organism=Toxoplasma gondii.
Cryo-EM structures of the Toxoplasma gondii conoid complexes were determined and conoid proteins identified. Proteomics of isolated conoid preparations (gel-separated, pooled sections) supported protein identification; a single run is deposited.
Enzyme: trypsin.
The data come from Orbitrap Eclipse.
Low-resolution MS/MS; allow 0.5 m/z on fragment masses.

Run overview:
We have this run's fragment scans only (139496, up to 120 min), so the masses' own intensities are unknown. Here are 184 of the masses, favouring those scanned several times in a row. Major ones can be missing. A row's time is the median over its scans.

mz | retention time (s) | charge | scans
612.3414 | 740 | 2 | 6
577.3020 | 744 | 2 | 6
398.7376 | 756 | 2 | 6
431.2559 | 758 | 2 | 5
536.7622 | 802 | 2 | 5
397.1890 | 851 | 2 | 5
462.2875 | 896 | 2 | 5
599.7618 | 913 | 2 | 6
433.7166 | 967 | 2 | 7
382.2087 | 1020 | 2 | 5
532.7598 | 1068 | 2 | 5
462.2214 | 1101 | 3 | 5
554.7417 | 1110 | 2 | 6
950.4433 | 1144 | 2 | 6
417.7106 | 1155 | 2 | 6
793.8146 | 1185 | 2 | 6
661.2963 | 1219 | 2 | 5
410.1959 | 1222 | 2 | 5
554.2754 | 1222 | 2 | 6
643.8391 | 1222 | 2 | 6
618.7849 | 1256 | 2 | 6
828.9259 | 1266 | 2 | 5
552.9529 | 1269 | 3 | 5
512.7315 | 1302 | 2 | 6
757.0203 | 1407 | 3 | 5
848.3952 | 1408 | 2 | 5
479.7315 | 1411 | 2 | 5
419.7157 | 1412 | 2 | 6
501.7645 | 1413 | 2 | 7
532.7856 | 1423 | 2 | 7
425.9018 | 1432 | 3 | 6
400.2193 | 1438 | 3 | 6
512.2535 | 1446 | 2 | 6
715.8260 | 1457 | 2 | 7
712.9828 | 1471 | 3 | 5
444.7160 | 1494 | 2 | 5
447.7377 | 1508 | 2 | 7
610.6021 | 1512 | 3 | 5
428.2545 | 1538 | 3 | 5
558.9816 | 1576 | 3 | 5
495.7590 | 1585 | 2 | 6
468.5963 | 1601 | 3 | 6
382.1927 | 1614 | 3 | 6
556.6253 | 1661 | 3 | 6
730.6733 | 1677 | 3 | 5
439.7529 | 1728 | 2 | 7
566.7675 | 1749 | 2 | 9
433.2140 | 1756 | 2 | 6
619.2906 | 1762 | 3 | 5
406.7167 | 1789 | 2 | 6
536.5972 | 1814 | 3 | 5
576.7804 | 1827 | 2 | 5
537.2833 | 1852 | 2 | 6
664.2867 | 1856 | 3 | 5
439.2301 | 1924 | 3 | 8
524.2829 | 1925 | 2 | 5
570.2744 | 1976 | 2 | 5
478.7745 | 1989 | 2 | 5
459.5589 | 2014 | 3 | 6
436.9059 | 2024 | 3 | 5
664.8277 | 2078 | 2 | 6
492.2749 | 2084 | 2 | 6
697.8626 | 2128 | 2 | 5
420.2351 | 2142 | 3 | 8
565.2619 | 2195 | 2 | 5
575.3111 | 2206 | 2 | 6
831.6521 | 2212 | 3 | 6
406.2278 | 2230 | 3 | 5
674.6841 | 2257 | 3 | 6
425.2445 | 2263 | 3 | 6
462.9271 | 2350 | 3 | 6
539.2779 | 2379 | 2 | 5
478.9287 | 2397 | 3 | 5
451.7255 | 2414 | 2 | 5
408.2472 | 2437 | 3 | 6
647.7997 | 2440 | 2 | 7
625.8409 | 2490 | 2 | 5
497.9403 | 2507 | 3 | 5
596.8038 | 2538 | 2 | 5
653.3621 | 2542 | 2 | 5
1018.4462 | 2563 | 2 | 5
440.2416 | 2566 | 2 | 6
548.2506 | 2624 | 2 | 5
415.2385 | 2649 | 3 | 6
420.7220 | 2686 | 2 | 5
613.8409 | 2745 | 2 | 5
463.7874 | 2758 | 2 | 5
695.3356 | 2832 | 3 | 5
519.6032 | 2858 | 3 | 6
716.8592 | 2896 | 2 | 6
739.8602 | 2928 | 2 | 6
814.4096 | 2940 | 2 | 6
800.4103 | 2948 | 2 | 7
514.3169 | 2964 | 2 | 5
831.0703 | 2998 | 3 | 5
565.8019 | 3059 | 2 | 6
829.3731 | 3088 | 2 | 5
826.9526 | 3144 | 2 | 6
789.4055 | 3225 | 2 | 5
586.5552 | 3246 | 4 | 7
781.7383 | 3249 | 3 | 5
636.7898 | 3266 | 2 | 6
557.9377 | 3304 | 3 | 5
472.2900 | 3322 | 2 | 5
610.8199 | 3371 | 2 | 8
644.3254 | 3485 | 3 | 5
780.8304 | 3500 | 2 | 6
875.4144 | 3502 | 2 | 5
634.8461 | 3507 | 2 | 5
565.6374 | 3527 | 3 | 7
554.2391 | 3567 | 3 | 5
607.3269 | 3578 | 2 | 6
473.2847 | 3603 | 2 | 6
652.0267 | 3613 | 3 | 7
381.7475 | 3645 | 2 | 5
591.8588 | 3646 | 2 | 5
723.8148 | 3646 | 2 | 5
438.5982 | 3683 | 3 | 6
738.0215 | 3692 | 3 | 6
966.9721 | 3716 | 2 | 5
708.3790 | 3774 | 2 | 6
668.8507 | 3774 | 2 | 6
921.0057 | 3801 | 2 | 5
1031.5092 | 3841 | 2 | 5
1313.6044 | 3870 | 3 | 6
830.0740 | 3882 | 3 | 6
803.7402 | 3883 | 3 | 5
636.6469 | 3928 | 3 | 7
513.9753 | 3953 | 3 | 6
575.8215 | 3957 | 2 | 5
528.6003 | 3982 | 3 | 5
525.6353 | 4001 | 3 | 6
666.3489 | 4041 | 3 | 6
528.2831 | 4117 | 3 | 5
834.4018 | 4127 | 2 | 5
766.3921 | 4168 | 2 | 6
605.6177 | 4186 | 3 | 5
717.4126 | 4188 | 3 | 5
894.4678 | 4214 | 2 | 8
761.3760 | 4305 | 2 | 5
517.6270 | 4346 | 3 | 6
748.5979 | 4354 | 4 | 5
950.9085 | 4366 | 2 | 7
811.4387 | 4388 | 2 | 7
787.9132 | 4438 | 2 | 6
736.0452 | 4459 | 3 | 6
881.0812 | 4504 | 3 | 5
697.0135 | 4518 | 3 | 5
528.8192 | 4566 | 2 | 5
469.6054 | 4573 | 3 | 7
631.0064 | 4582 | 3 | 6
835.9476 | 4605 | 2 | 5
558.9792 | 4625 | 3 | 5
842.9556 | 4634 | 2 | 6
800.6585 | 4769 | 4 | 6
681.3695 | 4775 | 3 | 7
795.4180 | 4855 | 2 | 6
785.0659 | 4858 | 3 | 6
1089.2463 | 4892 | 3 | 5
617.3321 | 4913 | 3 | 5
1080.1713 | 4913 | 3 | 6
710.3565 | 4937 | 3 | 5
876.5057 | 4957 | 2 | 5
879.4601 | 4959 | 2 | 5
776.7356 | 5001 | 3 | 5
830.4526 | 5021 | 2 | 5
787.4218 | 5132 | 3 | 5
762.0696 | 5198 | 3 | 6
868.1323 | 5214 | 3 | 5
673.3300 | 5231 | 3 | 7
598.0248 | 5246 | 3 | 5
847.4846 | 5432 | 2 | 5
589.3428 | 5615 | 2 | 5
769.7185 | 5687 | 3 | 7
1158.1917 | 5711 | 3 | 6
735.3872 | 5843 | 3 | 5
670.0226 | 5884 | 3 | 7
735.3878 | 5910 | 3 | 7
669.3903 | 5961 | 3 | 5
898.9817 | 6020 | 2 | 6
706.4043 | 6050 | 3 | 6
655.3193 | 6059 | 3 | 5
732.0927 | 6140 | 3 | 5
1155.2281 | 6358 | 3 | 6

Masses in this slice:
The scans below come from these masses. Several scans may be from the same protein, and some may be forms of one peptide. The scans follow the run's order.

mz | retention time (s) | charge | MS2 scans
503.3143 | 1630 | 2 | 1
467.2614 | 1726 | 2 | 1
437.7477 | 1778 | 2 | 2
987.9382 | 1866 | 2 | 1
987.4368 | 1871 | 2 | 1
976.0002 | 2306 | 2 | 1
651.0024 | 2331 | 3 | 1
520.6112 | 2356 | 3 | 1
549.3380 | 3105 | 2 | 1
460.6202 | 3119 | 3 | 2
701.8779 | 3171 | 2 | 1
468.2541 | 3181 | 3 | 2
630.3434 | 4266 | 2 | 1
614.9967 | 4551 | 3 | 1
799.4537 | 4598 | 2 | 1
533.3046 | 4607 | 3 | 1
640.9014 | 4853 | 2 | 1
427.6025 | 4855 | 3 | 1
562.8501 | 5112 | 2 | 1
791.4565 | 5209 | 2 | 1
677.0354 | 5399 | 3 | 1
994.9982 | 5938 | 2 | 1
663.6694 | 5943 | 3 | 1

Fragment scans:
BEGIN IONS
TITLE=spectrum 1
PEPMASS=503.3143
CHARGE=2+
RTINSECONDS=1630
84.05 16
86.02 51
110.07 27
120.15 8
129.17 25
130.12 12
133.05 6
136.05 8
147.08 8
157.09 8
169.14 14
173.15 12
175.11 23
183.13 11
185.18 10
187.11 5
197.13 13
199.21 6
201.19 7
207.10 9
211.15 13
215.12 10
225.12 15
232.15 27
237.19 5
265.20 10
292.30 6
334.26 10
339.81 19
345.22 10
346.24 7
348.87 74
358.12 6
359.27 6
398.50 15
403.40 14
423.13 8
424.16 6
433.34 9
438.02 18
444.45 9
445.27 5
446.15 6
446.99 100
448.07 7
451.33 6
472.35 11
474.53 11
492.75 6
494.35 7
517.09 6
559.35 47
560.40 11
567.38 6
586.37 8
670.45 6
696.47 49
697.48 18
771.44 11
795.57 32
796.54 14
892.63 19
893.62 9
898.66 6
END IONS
Fragment assignments: 175.11 (y1); 472.35 (y4); 559.35 (y5); 696.47 (y6); 348.87 (y6²⁺); 795.57 (y7); 398.50 (y7²⁺); 892.63 (y8); 446.99 (y8²⁺); 211.15 (b2); 157.09 (y1-H2O); 292.30 (b3-H2O); 183.13 (a2); 494.35 (prec-H2O²⁺); 110.07 (immonium H); 560.40 (y5 M+1); 697.48 (y6 M+1); 796.54 (y7 M+1); 893.62 (y8 M+1)
Match: IPVHSALLR
Confidence: 99%
From: GYF domain-containing protein (TGME49_311880, A0A125YI95)

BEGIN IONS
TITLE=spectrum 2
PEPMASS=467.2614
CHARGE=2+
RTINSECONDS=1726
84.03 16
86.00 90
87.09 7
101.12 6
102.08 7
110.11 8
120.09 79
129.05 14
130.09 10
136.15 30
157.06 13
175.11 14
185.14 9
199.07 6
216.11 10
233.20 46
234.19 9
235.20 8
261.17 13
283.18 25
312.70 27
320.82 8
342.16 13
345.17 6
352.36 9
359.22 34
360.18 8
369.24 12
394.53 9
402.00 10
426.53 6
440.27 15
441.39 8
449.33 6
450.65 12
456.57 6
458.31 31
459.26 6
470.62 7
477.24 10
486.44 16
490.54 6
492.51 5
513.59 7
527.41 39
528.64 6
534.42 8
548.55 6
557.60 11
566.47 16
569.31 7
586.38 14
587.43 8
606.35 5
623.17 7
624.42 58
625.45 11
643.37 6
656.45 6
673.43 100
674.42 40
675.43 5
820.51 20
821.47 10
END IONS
Fragment assignments: 175.11 (y1); 359.22 (y3); 586.38 (y5); 673.43 (y6); 820.51 (y7); 261.17 (b2); 157.06 (y1-H2O); 440.27 (y4-H2O); 569.31 (y5-NH3); 656.45 (y6-NH3); 233.20 (a2); 120.09 (immonium F); 360.18 (y3 M+1); 674.42 (y6 M+1); 821.47 (y7 M+1)
Match: LFSQVPSR
Confidence: 95%
From: GYF domain-containing protein (TGME49_311880, A0A125YI95)

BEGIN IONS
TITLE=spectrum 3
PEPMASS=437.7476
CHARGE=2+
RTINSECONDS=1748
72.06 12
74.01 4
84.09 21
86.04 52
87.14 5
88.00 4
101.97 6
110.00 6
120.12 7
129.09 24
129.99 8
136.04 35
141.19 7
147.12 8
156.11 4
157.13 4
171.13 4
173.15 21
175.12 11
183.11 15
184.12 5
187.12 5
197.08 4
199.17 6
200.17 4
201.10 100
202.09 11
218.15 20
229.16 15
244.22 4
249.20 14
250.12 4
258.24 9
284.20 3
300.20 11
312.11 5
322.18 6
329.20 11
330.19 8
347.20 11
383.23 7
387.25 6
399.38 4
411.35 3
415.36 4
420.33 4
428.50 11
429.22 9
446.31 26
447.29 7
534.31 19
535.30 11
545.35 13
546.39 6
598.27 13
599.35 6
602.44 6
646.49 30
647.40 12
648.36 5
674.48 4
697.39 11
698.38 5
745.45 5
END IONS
Fragment assignments: 147.12 (y1); 218.15 (y2); 347.20 (y3); 446.31 (y4); 545.35 (y5); 646.49 (y6); 229.16 (b2); 129.09 (y1-H2O); 329.20 (y3-H2O); 312.11 (b3-H2O); 201.10 (a2); 72.06 (immonium V); 86.04 (immonium L/I); 447.29 (y4 M+1); 546.39 (y5 M+1); 647.40 (y6 M+1)
Match: DLTVVEAK
Confidence: 95%
From: GYF domain-containing protein (TGME49_311880, A0A125YI95)

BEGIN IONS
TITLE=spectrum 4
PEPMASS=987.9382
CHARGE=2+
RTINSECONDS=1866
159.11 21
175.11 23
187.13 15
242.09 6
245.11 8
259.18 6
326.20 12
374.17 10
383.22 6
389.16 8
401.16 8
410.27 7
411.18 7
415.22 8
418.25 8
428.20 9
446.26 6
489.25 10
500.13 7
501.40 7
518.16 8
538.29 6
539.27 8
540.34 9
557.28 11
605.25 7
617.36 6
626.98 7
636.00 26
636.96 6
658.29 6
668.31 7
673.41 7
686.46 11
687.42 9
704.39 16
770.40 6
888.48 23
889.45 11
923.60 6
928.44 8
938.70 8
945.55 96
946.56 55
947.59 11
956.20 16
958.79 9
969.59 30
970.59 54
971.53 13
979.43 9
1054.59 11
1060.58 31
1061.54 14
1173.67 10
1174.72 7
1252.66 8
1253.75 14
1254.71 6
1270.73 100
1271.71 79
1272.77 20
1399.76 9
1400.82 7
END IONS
Fragment assignments: 175.11 (y1); 418.25 (y3); 489.25 (y4); 617.36 (y5); 888.48 (y8); 945.55 (y9); 1060.58 (y10); 1173.67 (y11); 1270.73 (y12); 636.00 (y12²⁺); 1399.76 (y13); 187.13 (b2); 446.26 (b5); 401.16 (y3-NH3); 928.44 (y9-NH3); 1253.75 (y12-NH3); 626.98 (y12-H2O²⁺); 428.20 (b5-H2O); 557.28 (b6-H2O); 159.11 (a2); 686.46 (y6-H2O or b7-H2O); 704.39 (b7 or y6); 1252.66 (b13-H2O or y12-H2O); 889.45 (y8 M+1); 946.56 (y9 M+1); 1061.54 (y10 M+1); 1174.72 (y11 M+1); 1254.71 (y12-NH3 M+1); 1271.71 (y12 M+1); 1400.82 (y13 M+1)
Match: SVGSDEEPLDGPSSQANER isolated at M+1
Confidence: 99%
From: GYF domain-containing protein (TGME49_311880, A0A125YI95)

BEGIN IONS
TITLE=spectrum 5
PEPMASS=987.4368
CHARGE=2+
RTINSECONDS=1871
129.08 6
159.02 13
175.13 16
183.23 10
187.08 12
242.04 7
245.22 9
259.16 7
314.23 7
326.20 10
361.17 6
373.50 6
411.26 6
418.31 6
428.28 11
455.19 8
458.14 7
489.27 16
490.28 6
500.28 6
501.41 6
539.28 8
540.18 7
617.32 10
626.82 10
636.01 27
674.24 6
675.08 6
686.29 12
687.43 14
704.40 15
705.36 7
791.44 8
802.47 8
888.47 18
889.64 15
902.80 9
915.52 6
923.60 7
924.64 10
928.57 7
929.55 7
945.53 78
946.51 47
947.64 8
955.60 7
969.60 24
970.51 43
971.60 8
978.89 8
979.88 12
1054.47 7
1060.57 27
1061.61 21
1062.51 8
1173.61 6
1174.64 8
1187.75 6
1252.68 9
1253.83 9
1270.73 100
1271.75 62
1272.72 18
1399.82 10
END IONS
Fragment assignments: 175.13 (y1); 489.27 (y4); 617.32 (y5); 791.44 (y7); 888.47 (y8); 945.53 (y9); 1060.57 (y10); 1173.61 (y11); 1270.73 (y12); 636.01 (y12²⁺); 1399.82 (y13); 187.08 (b2); 687.43 (y6-NH3); 928.57 (y9-NH3); 314.23 (b4-NH3); 428.28 (b5-H2O); 686.29 (b7-H2O); 159.02 (a2); 704.40 (y6 or b7); 1252.68 (b13-H2O or y12-H2O); 490.28 (y4 M+1); 946.51 (y9 M+1); 1061.61 (y10 M+1); 1271.75 (y12 M+1)
Match: SVGSDEEPLDGPSSQANER
Confidence: 99%
From: GYF domain-containing protein (TGME49_311880, A0A125YI95)

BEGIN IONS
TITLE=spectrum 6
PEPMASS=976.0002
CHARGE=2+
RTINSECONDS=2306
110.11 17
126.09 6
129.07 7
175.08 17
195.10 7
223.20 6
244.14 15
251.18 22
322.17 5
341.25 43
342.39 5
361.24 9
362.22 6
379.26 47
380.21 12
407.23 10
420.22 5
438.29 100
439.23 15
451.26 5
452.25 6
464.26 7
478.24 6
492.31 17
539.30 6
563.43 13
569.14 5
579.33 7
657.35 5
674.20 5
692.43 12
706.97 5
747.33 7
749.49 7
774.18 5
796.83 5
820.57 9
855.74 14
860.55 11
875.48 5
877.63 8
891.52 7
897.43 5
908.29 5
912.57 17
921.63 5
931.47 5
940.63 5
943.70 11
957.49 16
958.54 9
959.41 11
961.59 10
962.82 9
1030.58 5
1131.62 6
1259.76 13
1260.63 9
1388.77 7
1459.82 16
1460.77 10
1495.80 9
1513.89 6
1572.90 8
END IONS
Fragment assignments: 244.14 (y2); 341.25 (y3); 438.29 (y4); 539.30 (y5); 1030.58 (y9); 1131.62 (y10); 1259.76 (y12); 1388.77 (y13); 1459.82 (y14); 1572.90 (y15); 855.74 (y16²⁺); 379.26 (b3); 492.31 (b4); 563.43 (b5); 692.43 (b6); 749.49 (b7); 820.57 (b8); 921.63 (b9); 706.97 (b13²⁺); 1513.89 (b14); 129.07 (y1-H2O); 420.22 (y4-H2O); 361.24 (b3-H2O); 1495.80 (b14-H2O); 464.26 (a4); 110.11 (immonium H); 380.21 (b3 M+1); 439.23 (y4 M+1); 1260.63 (y12 M+1); 1460.77 (y14 M+1)
Match: LQHLAEGATESQFTPPPK
Confidence: 99%
From: GYF domain-containing protein (TGME49_311880, A0A125YI95)

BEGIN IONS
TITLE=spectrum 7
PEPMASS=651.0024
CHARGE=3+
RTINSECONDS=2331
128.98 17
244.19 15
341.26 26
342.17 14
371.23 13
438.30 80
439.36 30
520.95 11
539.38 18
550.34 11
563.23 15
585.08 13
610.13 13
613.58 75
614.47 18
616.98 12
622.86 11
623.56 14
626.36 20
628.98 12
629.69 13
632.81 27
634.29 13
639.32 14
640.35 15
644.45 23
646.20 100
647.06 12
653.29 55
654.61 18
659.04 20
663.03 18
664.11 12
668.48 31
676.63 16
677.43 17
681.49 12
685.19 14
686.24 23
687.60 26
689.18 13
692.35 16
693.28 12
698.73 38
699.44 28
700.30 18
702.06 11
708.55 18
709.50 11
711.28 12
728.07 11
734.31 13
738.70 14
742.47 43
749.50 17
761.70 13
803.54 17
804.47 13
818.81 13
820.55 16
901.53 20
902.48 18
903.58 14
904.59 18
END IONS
The same neutral mass as scan 6, in a different charge state and at about the same time. The peaks in common include that scan's b6, b7, b8, y2, y3, y4 and y5.
Fragment assignments: 244.19 (y2); 341.26 (y3); 438.30 (y4); 539.38 (y5); 901.53 (y8); 613.58 (y17³⁺); 692.35 (b6); 749.50 (b7); 820.55 (b8); 439.36 (y4 M+1)
Match: LQHLAEGATESQFTPPPK
Confidence: 99%
From: GYF domain-containing protein (TGME49_311880, A0A125YI95)

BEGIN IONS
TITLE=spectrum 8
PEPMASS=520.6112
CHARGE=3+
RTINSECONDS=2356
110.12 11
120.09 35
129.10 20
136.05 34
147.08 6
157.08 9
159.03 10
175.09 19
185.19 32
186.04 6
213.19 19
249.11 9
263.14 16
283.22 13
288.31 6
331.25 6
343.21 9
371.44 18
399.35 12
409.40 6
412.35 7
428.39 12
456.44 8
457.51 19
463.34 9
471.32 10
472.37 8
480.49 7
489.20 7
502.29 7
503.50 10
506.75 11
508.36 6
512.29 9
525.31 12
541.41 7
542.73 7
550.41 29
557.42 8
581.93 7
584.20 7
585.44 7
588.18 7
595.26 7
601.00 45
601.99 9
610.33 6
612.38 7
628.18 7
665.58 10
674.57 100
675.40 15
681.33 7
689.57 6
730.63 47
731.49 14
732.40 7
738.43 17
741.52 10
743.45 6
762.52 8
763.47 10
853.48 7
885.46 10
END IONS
Fragment assignments: 175.09 (y1); 331.25 (y2); 428.39 (y3); 525.31 (y4); 741.52 (y6); 371.44 (y6²⁺); 457.51 (y8²⁺); 506.75 (y9²⁺); 550.41 (y10²⁺); 601.00 (y11²⁺); 674.57 (y12²⁺); 730.63 (y13²⁺); 213.19 (b2); 157.08 (y1-H2O); 508.36 (y4-NH3); 185.19 (a2); 120.09 (immonium F)
Match: VLFTSVGDSEPPRR
Confidence: 99%
From: GYF domain-containing protein (TGME49_311880, A0A125YI95)

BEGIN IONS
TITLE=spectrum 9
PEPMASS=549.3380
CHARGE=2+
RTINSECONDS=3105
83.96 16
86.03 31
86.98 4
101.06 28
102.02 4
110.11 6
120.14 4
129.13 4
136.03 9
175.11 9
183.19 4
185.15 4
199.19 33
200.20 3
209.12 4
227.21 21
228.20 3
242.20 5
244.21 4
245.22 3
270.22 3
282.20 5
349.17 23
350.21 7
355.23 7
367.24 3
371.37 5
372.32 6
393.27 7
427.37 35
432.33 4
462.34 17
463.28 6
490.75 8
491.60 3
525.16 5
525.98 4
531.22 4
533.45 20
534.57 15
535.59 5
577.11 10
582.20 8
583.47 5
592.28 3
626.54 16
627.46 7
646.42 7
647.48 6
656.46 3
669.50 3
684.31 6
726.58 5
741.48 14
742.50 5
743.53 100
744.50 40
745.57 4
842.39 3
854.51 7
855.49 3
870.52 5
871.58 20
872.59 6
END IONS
Fragment assignments: 175.11 (y1); 349.17 (y3); 462.34 (y4); 533.45 (y5); 646.42 (y6); 743.53 (y7); 871.58 (y8); 227.21 (b2); 355.23 (b3); 244.21 (y2-H2O); 854.51 (y8-NH3); 427.37 (y8-H2O²⁺); 209.12 (b2-H2O); 199.19 (a2); 350.21 (y3 M+1); 463.28 (y4 M+1); 744.50 (y7 M+1); 855.49 (y8-NH3 M+1); 872.59 (y8 M+1)
Match: LLQPIAISSR
Confidence: 99%
From: GYF domain-containing protein (TGME49_311880, A0A125YI95)

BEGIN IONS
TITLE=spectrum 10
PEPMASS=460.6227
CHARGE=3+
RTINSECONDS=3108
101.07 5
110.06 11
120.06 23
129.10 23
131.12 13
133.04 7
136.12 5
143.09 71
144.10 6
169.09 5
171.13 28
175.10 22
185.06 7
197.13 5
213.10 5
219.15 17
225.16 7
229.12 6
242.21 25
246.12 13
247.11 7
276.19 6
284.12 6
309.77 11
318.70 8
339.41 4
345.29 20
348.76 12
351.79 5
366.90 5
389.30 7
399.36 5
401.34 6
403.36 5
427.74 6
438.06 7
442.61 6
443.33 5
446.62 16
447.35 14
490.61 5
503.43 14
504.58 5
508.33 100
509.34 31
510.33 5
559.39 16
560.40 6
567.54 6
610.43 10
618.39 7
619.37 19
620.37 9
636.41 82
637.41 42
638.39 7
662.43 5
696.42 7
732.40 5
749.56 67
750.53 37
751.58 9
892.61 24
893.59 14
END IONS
Compared with scan 1, the neutral mass is about 374.23 Da heavier. Recurring here: scan 1's y1, y5, y6, y6²⁺ and y8.
Fragment assignments: 175.10 (y1); 401.34 (y3); 559.39 (y5); 696.42 (y6); 348.76 (y6²⁺); 892.61 (y8); 503.43 (y9²⁺); 490.61 (b9²⁺); 229.12 (b2-H2O); 219.15 (a2); 446.62 (y8²⁺ or b8-NH3²⁺); 110.06 (immonium H); 120.06 (immonium F); 560.40 (y5 M+1); 893.59 (y8 M+1)
Match: VFKIPVHSALLR
Confidence: 99%
From: GYF domain-containing protein (TGME49_311880, A0A125YI95)

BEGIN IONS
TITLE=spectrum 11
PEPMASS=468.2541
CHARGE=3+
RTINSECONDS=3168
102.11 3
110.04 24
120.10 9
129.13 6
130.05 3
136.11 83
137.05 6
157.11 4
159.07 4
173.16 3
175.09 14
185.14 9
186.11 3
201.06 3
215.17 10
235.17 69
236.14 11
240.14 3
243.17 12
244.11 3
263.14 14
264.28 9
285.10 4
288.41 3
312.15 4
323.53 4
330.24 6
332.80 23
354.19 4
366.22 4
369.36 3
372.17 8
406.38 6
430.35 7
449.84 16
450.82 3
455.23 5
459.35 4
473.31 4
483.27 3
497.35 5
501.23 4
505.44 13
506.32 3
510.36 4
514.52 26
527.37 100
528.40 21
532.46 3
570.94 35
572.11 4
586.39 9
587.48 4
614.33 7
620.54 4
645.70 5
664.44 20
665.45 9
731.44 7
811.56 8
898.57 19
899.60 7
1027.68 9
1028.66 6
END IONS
Fragment assignments: 175.09 (y1); 288.41 (y2); 430.35 (y4); 527.37 (y5); 664.44 (y6); 332.80 (y6²⁺); 811.56 (y7); 406.38 (y7²⁺); 898.57 (y8); 449.84 (y8²⁺); 1027.68 (y9); 514.52 (y9²⁺); 570.94 (y10²⁺); 620.54 (y11²⁺); 263.14 (b2); 510.36 (y5-NH3); 235.17 (a2); 505.44 (b4 or y9-H2O²⁺); 110.04 (immonium H); 120.10 (immonium F); 136.11 (immonium Y); 528.40 (y5 M+1); 665.45 (y6 M+1); 899.60 (y8 M+1); 1028.66 (y9 M+1)
Match: YVIESFHPAAIR
Confidence: 99%
From: GYF domain-containing protein (TGME49_311880, A0A125YI95)

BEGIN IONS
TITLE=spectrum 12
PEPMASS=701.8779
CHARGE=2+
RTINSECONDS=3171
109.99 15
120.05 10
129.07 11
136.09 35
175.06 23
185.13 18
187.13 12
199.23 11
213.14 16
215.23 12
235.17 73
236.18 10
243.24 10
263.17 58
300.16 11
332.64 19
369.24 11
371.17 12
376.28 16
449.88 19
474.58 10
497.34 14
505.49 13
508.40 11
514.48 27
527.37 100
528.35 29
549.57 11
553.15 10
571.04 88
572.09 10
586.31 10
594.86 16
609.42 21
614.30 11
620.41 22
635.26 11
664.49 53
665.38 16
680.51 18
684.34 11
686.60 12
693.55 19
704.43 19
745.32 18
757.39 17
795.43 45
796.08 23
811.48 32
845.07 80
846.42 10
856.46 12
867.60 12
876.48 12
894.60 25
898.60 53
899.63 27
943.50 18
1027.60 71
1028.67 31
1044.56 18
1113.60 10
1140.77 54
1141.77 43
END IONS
Same neutral mass as scan 11, at another charge and at about the same time. The peaks in common include scan 11's y6, y7, y8, y8²⁺, y9, y9²⁺, y10²⁺ and y11²⁺.
Fragment assignments: 175.06 (y1); 527.37 (y5); 664.49 (y6); 811.48 (y7); 898.60 (y8); 449.88 (y8²⁺); 1027.60 (y9); 514.48 (y9²⁺); 1140.77 (y10); 571.04 (y10²⁺); 620.41 (y11²⁺); 263.17 (b2); 376.28 (b3); 876.48 (b7); 1044.56 (b9); 235.17 (a2); 505.49 (y9-H2O²⁺ or b4); 109.99 (immonium H); 120.05 (immonium F); 528.35 (y5 M+1); 665.38 (y6 M+1); 899.63 (y8 M+1); 1028.67 (y9 M+1); 1141.77 (y10 M+1)
Match: YVIESFHPAAIR
Confidence: 99%
From: GYF domain-containing protein (TGME49_311880, A0A125YI95)

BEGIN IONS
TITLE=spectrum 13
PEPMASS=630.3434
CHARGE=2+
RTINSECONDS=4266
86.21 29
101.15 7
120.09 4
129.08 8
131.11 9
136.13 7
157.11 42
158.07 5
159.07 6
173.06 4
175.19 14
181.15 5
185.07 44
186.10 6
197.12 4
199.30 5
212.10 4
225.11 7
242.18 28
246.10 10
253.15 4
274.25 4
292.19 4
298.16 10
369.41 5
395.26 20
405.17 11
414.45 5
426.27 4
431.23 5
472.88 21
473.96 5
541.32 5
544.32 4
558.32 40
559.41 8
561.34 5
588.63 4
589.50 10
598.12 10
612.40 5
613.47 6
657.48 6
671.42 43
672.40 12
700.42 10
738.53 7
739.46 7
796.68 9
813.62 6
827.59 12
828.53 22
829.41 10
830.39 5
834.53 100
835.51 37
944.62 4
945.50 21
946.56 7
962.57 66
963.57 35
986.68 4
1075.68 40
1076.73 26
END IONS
Fragment assignments: 175.19 (y1); 395.26 (y3); 558.32 (y4); 671.42 (y5); 834.53 (y6); 962.57 (y7); 1075.68 (y8); 185.07 (b2); 298.16 (b3); 426.27 (b4); 589.50 (b5); 541.32 (y4-NH3); 944.62 (y7-H2O); 945.50 (y7-NH3); 157.11 (a2); 86.21 (immonium L/I); 136.13 (immonium Y); 559.41 (y4 M+1); 672.40 (y5 M+1); 835.51 (y6 M+1); 946.56 (y7-NH3 M+1); 963.57 (y7 M+1); 1076.73 (y8 M+1)
Match: AIIQYIYGYR
Confidence: 99%
From: GYF domain-containing protein (TGME49_311880, A0A125YI95)

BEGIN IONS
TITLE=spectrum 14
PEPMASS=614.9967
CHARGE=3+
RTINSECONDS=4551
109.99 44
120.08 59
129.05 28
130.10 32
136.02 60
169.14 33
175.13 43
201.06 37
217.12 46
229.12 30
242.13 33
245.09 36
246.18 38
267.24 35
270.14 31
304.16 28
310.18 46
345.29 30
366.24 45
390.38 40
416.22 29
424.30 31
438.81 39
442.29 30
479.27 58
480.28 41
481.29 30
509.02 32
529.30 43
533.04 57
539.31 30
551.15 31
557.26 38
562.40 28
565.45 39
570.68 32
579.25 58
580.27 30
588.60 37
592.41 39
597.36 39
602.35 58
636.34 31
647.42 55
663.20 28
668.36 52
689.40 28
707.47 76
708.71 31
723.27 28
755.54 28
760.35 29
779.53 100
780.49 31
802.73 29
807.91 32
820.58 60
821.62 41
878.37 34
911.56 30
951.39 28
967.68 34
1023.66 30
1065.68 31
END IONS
Fragment assignments: 310.18 (y2); 480.28 (y4); 579.25 (y5); 707.47 (y6); 820.58 (y7); 967.68 (y8); 533.04 (y9²⁺); 267.24 (b2); 366.24 (b3); 479.27 (b4); 304.16 (b5²⁺); 390.38 (b7²⁺); 438.81 (b8²⁺); 1023.66 (b9); 129.05 (y1-H2O); 562.40 (y5-NH3); 689.40 (y6-H2O); 120.08 (immonium F); 136.02 (immonium Y); 821.62 (y7 M+1)
Match: HEVLQGDPFLQVAVYK
Confidence: 99%
From: GYF domain-containing protein (TGME49_311880, A0A125YI95)

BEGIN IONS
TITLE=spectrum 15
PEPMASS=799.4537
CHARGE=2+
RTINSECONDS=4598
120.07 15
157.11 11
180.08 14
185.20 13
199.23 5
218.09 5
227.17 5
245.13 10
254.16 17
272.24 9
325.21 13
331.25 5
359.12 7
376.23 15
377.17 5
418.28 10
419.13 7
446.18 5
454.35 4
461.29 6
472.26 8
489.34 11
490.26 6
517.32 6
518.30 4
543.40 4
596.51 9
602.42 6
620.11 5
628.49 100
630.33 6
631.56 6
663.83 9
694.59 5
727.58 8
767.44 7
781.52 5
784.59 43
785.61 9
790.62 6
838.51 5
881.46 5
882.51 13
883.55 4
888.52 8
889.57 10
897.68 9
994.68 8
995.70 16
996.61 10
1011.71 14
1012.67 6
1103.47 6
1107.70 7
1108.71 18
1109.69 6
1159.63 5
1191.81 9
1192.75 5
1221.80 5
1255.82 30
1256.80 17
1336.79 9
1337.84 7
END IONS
Fragment assignments: 218.09 (y2); 331.25 (y3); 418.28 (y4); 517.32 (y5); 727.58 (y7); 784.59 (y8); 897.68 (y9); 1011.71 (y10); 1255.82 (y12); 628.49 (y12²⁺); 663.83 (y13²⁺); 185.20 (b2); 272.24 (b3); 994.68 (y10-NH3); 254.16 (b3-H2O); 325.21 (b4-H2O); 157.11 (a2); 790.62 (prec-H2O²⁺); 785.61 (y8 M+1); 1012.67 (y10 M+1); 1256.80 (y12 M+1)
Match: ALSAPM(ox)NIGPLVSLAK
Confidence: 99%
From: GYF domain-containing protein (TGME49_311880, A0A125YI95)

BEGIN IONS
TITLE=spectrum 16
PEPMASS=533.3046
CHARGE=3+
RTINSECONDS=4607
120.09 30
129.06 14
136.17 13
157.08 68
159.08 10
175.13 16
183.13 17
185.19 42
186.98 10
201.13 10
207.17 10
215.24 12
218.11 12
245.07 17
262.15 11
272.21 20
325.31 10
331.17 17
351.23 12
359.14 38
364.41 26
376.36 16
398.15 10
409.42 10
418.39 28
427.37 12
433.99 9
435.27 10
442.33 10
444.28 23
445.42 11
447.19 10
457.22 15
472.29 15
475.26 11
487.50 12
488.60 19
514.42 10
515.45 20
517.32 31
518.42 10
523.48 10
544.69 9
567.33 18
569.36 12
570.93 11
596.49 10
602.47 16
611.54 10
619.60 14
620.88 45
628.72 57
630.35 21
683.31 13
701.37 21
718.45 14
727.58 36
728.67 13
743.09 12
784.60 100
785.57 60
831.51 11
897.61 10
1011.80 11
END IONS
The same neutral mass as scan 15, at another charge and at about the same time. Shared peaks include scan 15's y3, y4, y5, y7, y8, y9, y10 and y12²⁺.
Fragment assignments: 218.11 (y2); 331.17 (y3); 418.39 (y4); 517.32 (y5); 630.35 (y6); 727.58 (y7); 364.41 (y7²⁺); 784.60 (y8); 897.61 (y9); 1011.80 (y10); 628.72 (y12²⁺); 185.19 (b2); 272.21 (b3); 701.37 (b7); 129.06 (y1-H2O); 325.31 (b4-H2O); 569.36 (b6-H2O); 683.31 (b7-H2O); 427.37 (b9-H2O²⁺); 157.08 (a2); 518.42 (y5 M+1); 728.67 (y7 M+1); 785.57 (y8 M+1)
Match: ALSAPM(ox)NIGPLVSLAK
Confidence: 99%
From: GYF domain-containing protein (TGME49_311880, A0A125YI95)

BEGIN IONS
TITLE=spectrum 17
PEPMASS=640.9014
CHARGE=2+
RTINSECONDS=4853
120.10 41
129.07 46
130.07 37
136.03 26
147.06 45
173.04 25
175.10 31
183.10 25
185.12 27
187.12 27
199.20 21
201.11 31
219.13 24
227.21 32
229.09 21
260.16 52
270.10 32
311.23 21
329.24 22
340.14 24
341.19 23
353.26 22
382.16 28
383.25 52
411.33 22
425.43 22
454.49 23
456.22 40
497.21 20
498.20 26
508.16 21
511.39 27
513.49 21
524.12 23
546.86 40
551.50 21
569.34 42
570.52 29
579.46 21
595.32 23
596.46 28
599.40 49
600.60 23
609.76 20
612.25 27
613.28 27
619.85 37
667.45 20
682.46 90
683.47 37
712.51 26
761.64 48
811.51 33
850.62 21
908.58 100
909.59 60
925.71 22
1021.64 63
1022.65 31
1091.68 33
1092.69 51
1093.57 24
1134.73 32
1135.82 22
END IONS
Fragment assignments: 147.06 (y1); 260.16 (y2); 599.40 (y5); 712.51 (y6); 270.10 (b2); 456.22 (b4); 569.34 (b5); 682.46 (b6); 908.58 (b8); 1021.64 (b9); 511.39 (b9²⁺); 1134.73 (b10); 129.07 (a1 or y1-H2O); 600.60 (y5 M+1); 683.47 (b6 M+1); 909.59 (b8 M+1); 1022.65 (b9 M+1); 1135.82 (b10 M+1)
Match: RLADILPEILK
Confidence: 99%
From: GYF domain-containing protein (TGME49_311880, A0A125YI95)

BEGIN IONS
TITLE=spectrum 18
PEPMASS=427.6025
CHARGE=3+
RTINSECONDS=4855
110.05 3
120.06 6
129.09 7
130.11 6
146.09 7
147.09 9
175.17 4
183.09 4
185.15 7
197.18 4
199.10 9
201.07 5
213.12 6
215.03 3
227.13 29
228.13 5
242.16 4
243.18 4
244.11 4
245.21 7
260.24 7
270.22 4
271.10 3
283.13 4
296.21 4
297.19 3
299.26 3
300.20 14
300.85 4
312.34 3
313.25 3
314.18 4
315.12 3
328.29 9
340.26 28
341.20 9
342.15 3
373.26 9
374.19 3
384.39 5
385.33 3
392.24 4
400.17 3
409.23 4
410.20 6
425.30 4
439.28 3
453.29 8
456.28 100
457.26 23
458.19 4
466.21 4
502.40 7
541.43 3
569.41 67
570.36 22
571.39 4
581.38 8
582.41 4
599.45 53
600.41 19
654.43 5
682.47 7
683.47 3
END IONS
The same neutral mass as scan 17, at another charge and at about the same time. The peaks in common include that scan's b2, b4, b5, b6, y1, y2 and y5.
Fragment assignments: 147.09 (y1); 260.24 (y2); 373.26 (y3); 502.40 (y4); 599.45 (y5); 300.20 (y5²⁺); 270.22 (b2); 456.28 (b4); 569.41 (b5); 682.47 (b6); 581.38 (y5-H2O); 439.28 (b4-NH3); 374.19 (y3 M+1); 457.26 (b4 M+1); 570.36 (b5 M+1); 600.41 (y5 M+1); 683.47 (b6 M+1)
Match: RLADILPEILK
Confidence: 99%
From: GYF domain-containing protein (TGME49_311880, A0A125YI95)

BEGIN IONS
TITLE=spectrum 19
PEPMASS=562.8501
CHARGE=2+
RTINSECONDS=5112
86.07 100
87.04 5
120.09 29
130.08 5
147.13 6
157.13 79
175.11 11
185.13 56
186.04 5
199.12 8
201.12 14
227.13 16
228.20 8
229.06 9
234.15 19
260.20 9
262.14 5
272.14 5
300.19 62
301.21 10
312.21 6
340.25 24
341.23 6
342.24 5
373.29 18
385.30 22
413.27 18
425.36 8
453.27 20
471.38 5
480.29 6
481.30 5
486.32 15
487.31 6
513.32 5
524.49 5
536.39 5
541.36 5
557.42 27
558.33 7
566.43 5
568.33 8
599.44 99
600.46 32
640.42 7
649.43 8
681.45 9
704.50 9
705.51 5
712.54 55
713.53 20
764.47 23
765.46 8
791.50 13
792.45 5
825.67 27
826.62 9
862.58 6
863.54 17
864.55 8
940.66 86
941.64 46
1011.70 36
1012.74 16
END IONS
Relative to scan 18, the neutral mass is about 156.10 Da lighter. The peaks in common include that scan's y1, y2, y3 and y5. Shifted by that mass: that scan's b4 to 300.19 (b3 here), b5 to 413.27 (b4 here).
Fragment assignments: 147.13 (y1); 260.20 (y2); 373.29 (y3); 599.44 (y5); 712.54 (y6); 825.67 (y7); 940.66 (y8); 1011.70 (y9); 185.13 (b2); 300.19 (b3); 413.27 (b4); 130.08 (y1-NH3); 157.13 (a2); 272.14 (a3); 385.30 (a4); 600.46 (y5 M+1); 713.53 (y6 M+1); 826.62 (y7 M+1); 941.64 (y8 M+1); 1012.74 (y9 M+1)
Match: LADILPEILK
Confidence: 99%
From: GYF domain-containing protein (TGME49_311880, A0A125YI95)

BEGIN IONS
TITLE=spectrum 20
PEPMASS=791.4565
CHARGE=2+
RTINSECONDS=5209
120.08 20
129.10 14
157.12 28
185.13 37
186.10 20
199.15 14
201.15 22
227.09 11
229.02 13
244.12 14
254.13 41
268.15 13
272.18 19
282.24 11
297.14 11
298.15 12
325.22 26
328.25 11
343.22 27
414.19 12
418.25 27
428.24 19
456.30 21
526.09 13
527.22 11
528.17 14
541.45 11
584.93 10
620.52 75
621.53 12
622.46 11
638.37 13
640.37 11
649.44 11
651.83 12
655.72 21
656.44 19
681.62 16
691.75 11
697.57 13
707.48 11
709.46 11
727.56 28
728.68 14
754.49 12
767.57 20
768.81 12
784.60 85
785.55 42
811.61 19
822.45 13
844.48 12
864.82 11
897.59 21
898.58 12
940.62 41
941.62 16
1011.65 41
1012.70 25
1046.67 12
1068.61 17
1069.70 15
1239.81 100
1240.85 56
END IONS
Against scan 16, the neutral mass is about 15.99 Da lighter. Shared peaks include that scan's b2, b3, y4, y7, y8, y9 and y10. Shifted by that mass, divided by the ion's charge: scan 16's y12²⁺ to 620.52.
Fragment assignments: 418.25 (y4); 727.56 (y7); 784.60 (y8); 897.59 (y9); 1011.65 (y10); 1239.81 (y12); 620.52 (y12²⁺); 185.13 (b2); 272.18 (b3); 343.22 (b4); 129.10 (y1-H2O); 201.15 (y2-NH3); 709.46 (y7-H2O); 254.13 (b3-H2O); 325.22 (b4-H2O); 157.12 (a2); 244.12 (a3); 728.68 (y7 M+1); 785.55 (y8 M+1); 898.58 (y9 M+1); 1012.70 (y10 M+1); 1240.85 (y12 M+1)
Match: ALSAPMNIGPLVSLAK
Confidence: 99%
From: GYF domain-containing protein (TGME49_311880, A0A125YI95)

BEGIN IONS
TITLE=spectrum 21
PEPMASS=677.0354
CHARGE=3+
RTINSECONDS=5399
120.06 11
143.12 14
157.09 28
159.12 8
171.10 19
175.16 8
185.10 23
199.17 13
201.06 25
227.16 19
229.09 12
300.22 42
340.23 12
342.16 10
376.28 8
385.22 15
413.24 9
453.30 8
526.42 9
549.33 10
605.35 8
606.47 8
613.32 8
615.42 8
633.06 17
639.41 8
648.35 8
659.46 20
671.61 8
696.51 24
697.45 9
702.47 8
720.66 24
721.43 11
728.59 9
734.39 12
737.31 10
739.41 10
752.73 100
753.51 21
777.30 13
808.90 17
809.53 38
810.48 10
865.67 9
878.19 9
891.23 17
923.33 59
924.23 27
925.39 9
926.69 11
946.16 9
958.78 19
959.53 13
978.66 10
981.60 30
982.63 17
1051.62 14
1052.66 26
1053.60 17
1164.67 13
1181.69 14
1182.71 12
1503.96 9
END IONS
Against scan 19, this peptide measures about 904.40 Da heavier. The peaks in common include scan 19's b2, b3 and b4. Moved by the same mass: that scan's y1 to 1051.62 (y9 here), y2 to 1164.67 (y10 here), y5 to 1503.96 (y13 here).
Fragment assignments: 737.31 (y6); 1051.62 (y9); 1164.67 (y10); 1503.96 (y13); 752.73 (y13²⁺); 808.90 (y14²⁺); 958.78 (y17²⁺); 185.10 (b2); 300.22 (b3); 413.24 (b4); 978.66 (b9); 734.39 (b7-H2O); 157.09 (a2); 526.42 (b5 or y9²⁺); 865.67 (y15²⁺ or b8); 923.33 (y8 or y16²⁺)
Match: LADILPEILKDANLSM(ox)EK
Confidence: 99%
From: GYF domain-containing protein (TGME49_311880, A0A125YI95)

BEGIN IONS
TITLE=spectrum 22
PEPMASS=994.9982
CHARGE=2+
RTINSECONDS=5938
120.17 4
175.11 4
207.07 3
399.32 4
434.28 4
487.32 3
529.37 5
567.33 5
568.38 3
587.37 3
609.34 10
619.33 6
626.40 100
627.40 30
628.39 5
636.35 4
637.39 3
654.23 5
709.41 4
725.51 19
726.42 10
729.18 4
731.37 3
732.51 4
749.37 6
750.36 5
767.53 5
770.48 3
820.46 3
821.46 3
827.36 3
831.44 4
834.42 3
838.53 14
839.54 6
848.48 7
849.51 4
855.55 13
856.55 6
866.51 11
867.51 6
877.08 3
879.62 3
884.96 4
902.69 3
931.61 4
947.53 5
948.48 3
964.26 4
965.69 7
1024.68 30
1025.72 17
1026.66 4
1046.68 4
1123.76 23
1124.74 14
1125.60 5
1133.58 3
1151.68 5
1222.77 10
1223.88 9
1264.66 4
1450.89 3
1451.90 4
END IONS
Fragment assignments: 175.11 (y1); 529.37 (y4); 626.40 (y5); 725.51 (y6); 838.53 (y7); 1024.68 (y8); 1123.76 (y9); 1222.77 (y10); 1450.89 (y12); 654.23 (b6); 767.53 (b7); 866.51 (b8); 1151.68 (b10); 1264.66 (b11); 609.34 (y5-NH3); 636.35 (b6-H2O); 749.37 (b7-H2O); 848.48 (b8-H2O); 947.53 (b9-H2O); 1133.58 (b10-H2O); 120.17 (immonium F); 627.40 (y5 M+1); 726.42 (y6 M+1); 839.54 (y7 M+1); 867.51 (b8 M+1); 948.48 (b9-H2O M+1); 1025.72 (y8 M+1); 1124.74 (y9 M+1); 1223.88 (y10 M+1)
Match: SFGSC(cam)DLVVWLVPPQER
Confidence: 99%
From: GYF domain-containing protein (TGME49_311880, A0A125YI95)

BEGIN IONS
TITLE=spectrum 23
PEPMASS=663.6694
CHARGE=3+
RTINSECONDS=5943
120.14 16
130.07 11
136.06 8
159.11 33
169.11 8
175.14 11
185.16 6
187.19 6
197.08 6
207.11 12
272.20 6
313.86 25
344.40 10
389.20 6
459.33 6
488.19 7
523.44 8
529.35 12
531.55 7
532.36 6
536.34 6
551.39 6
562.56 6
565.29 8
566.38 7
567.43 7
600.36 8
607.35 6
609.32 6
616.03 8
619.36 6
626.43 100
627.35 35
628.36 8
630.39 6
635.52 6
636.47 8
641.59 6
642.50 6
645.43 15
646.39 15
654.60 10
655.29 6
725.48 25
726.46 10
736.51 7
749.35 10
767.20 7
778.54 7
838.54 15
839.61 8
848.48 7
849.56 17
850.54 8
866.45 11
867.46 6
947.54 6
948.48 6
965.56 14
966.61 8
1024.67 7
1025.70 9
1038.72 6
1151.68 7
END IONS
The same neutral mass as scan 22, at another charge and at about the same time. Recurring here: scan 22's b8, b10, y1, y4, y5, y6, y7 and y8.
Fragment assignments: 175.14 (y1); 529.35 (y4); 626.43 (y5); 313.86 (y5²⁺); 725.48 (y6); 838.54 (y7); 1024.67 (y8); 562.56 (y9²⁺); 849.56 (y14²⁺); 866.45 (b8); 965.56 (b9); 1151.68 (b10); 609.32 (y5-NH3); 749.35 (b7-H2O); 848.48 (b8-H2O); 947.54 (b9-H2O); 567.43 (b10-H2O²⁺); 207.11 (a2); 120.14 (immonium F); 159.11 (immonium W); 627.35 (y5 M+1); 726.46 (y6 M+1); 839.61 (y7 M+1); 867.46 (b8 M+1); 966.61 (b9 M+1)
Match: SFGSC(cam)DLVVWLVPPQER
Confidence: 99%
From: GYF domain-containing protein (TGME49_311880, A0A125YI95)

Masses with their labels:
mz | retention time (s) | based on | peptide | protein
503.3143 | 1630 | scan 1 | IPVHSALLR | GYF domain-containing protein (A0A125YI95)
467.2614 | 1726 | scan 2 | LFSQVPSR | GYF domain-containing protein (A0A125YI95)
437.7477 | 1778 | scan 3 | DLTVVEAK | GYF domain-containing protein (A0A125YI95)
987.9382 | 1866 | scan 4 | SVGSDEEPLDGPSSQANER isolated at M+1 | GYF domain-containing protein (A0A125YI95)
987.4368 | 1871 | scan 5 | SVGSDEEPLDGPSSQANER | GYF domain-containing protein (A0A125YI95)
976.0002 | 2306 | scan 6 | LQHLAEGATESQFTPPPK | GYF domain-containing protein (A0A125YI95)
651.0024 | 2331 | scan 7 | LQHLAEGATESQFTPPPK | GYF domain-containing protein (A0A125YI95)
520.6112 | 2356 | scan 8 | VLFTSVGDSEPPRR | GYF domain-containing protein (A0A125YI95)
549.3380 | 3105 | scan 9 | LLQPIAISSR | GYF domain-containing protein (A0A125YI95)
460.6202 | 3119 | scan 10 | VFKIPVHSALLR | GYF domain-containing protein (A0A125YI95)
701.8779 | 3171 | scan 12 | YVIESFHPAAIR | GYF domain-containing protein (A0A125YI95)
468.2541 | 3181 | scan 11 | YVIESFHPAAIR | GYF domain-containing protein (A0A125YI95)
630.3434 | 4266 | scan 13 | AIIQYIYGYR | GYF domain-containing protein (A0A125YI95)
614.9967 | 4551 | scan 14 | HEVLQGDPFLQVAVYK | GYF domain-containing protein (A0A125YI95)
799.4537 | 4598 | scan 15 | ALSAPM(ox)NIGPLVSLAK | GYF domain-containing protein (A0A125YI95)
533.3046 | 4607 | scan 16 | ALSAPM(ox)NIGPLVSLAK | GYF domain-containing protein (A0A125YI95)
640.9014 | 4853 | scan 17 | RLADILPEILK | GYF domain-containing protein (A0A125YI95)
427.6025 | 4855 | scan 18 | RLADILPEILK | GYF domain-containing protein (A0A125YI95)
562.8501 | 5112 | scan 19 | LADILPEILK | GYF domain-containing protein (A0A125YI95)
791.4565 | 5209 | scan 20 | ALSAPMNIGPLVSLAK | GYF domain-containing protein (A0A125YI95)
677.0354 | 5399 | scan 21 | LADILPEILKDANLSM(ox)EK | GYF domain-containing protein (A0A125YI95)
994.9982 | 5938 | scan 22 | SFGSC(cam)DLVVWLVPPQER | GYF domain-containing protein (A0A125YI95)
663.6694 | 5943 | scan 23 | SFGSC(cam)DLVVWLVPPQER | GYF domain-containing protein (A0A125YI95)

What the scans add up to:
- Scans 1, 2, 3, 4, 5, 6, 7, 8, 9, 10, 11, 12, 13, 14, 15, 16, 17, 18, 19, 20, 21, 22 and 23: 16 peptides of GYF domain-containing protein (TGME49_311880, A0A125YI95). These scans cover residues 4-13, 53-71, 81-88, 127-158, 202-248, 257-264, 283-320 and 337-352 of its 728 residues.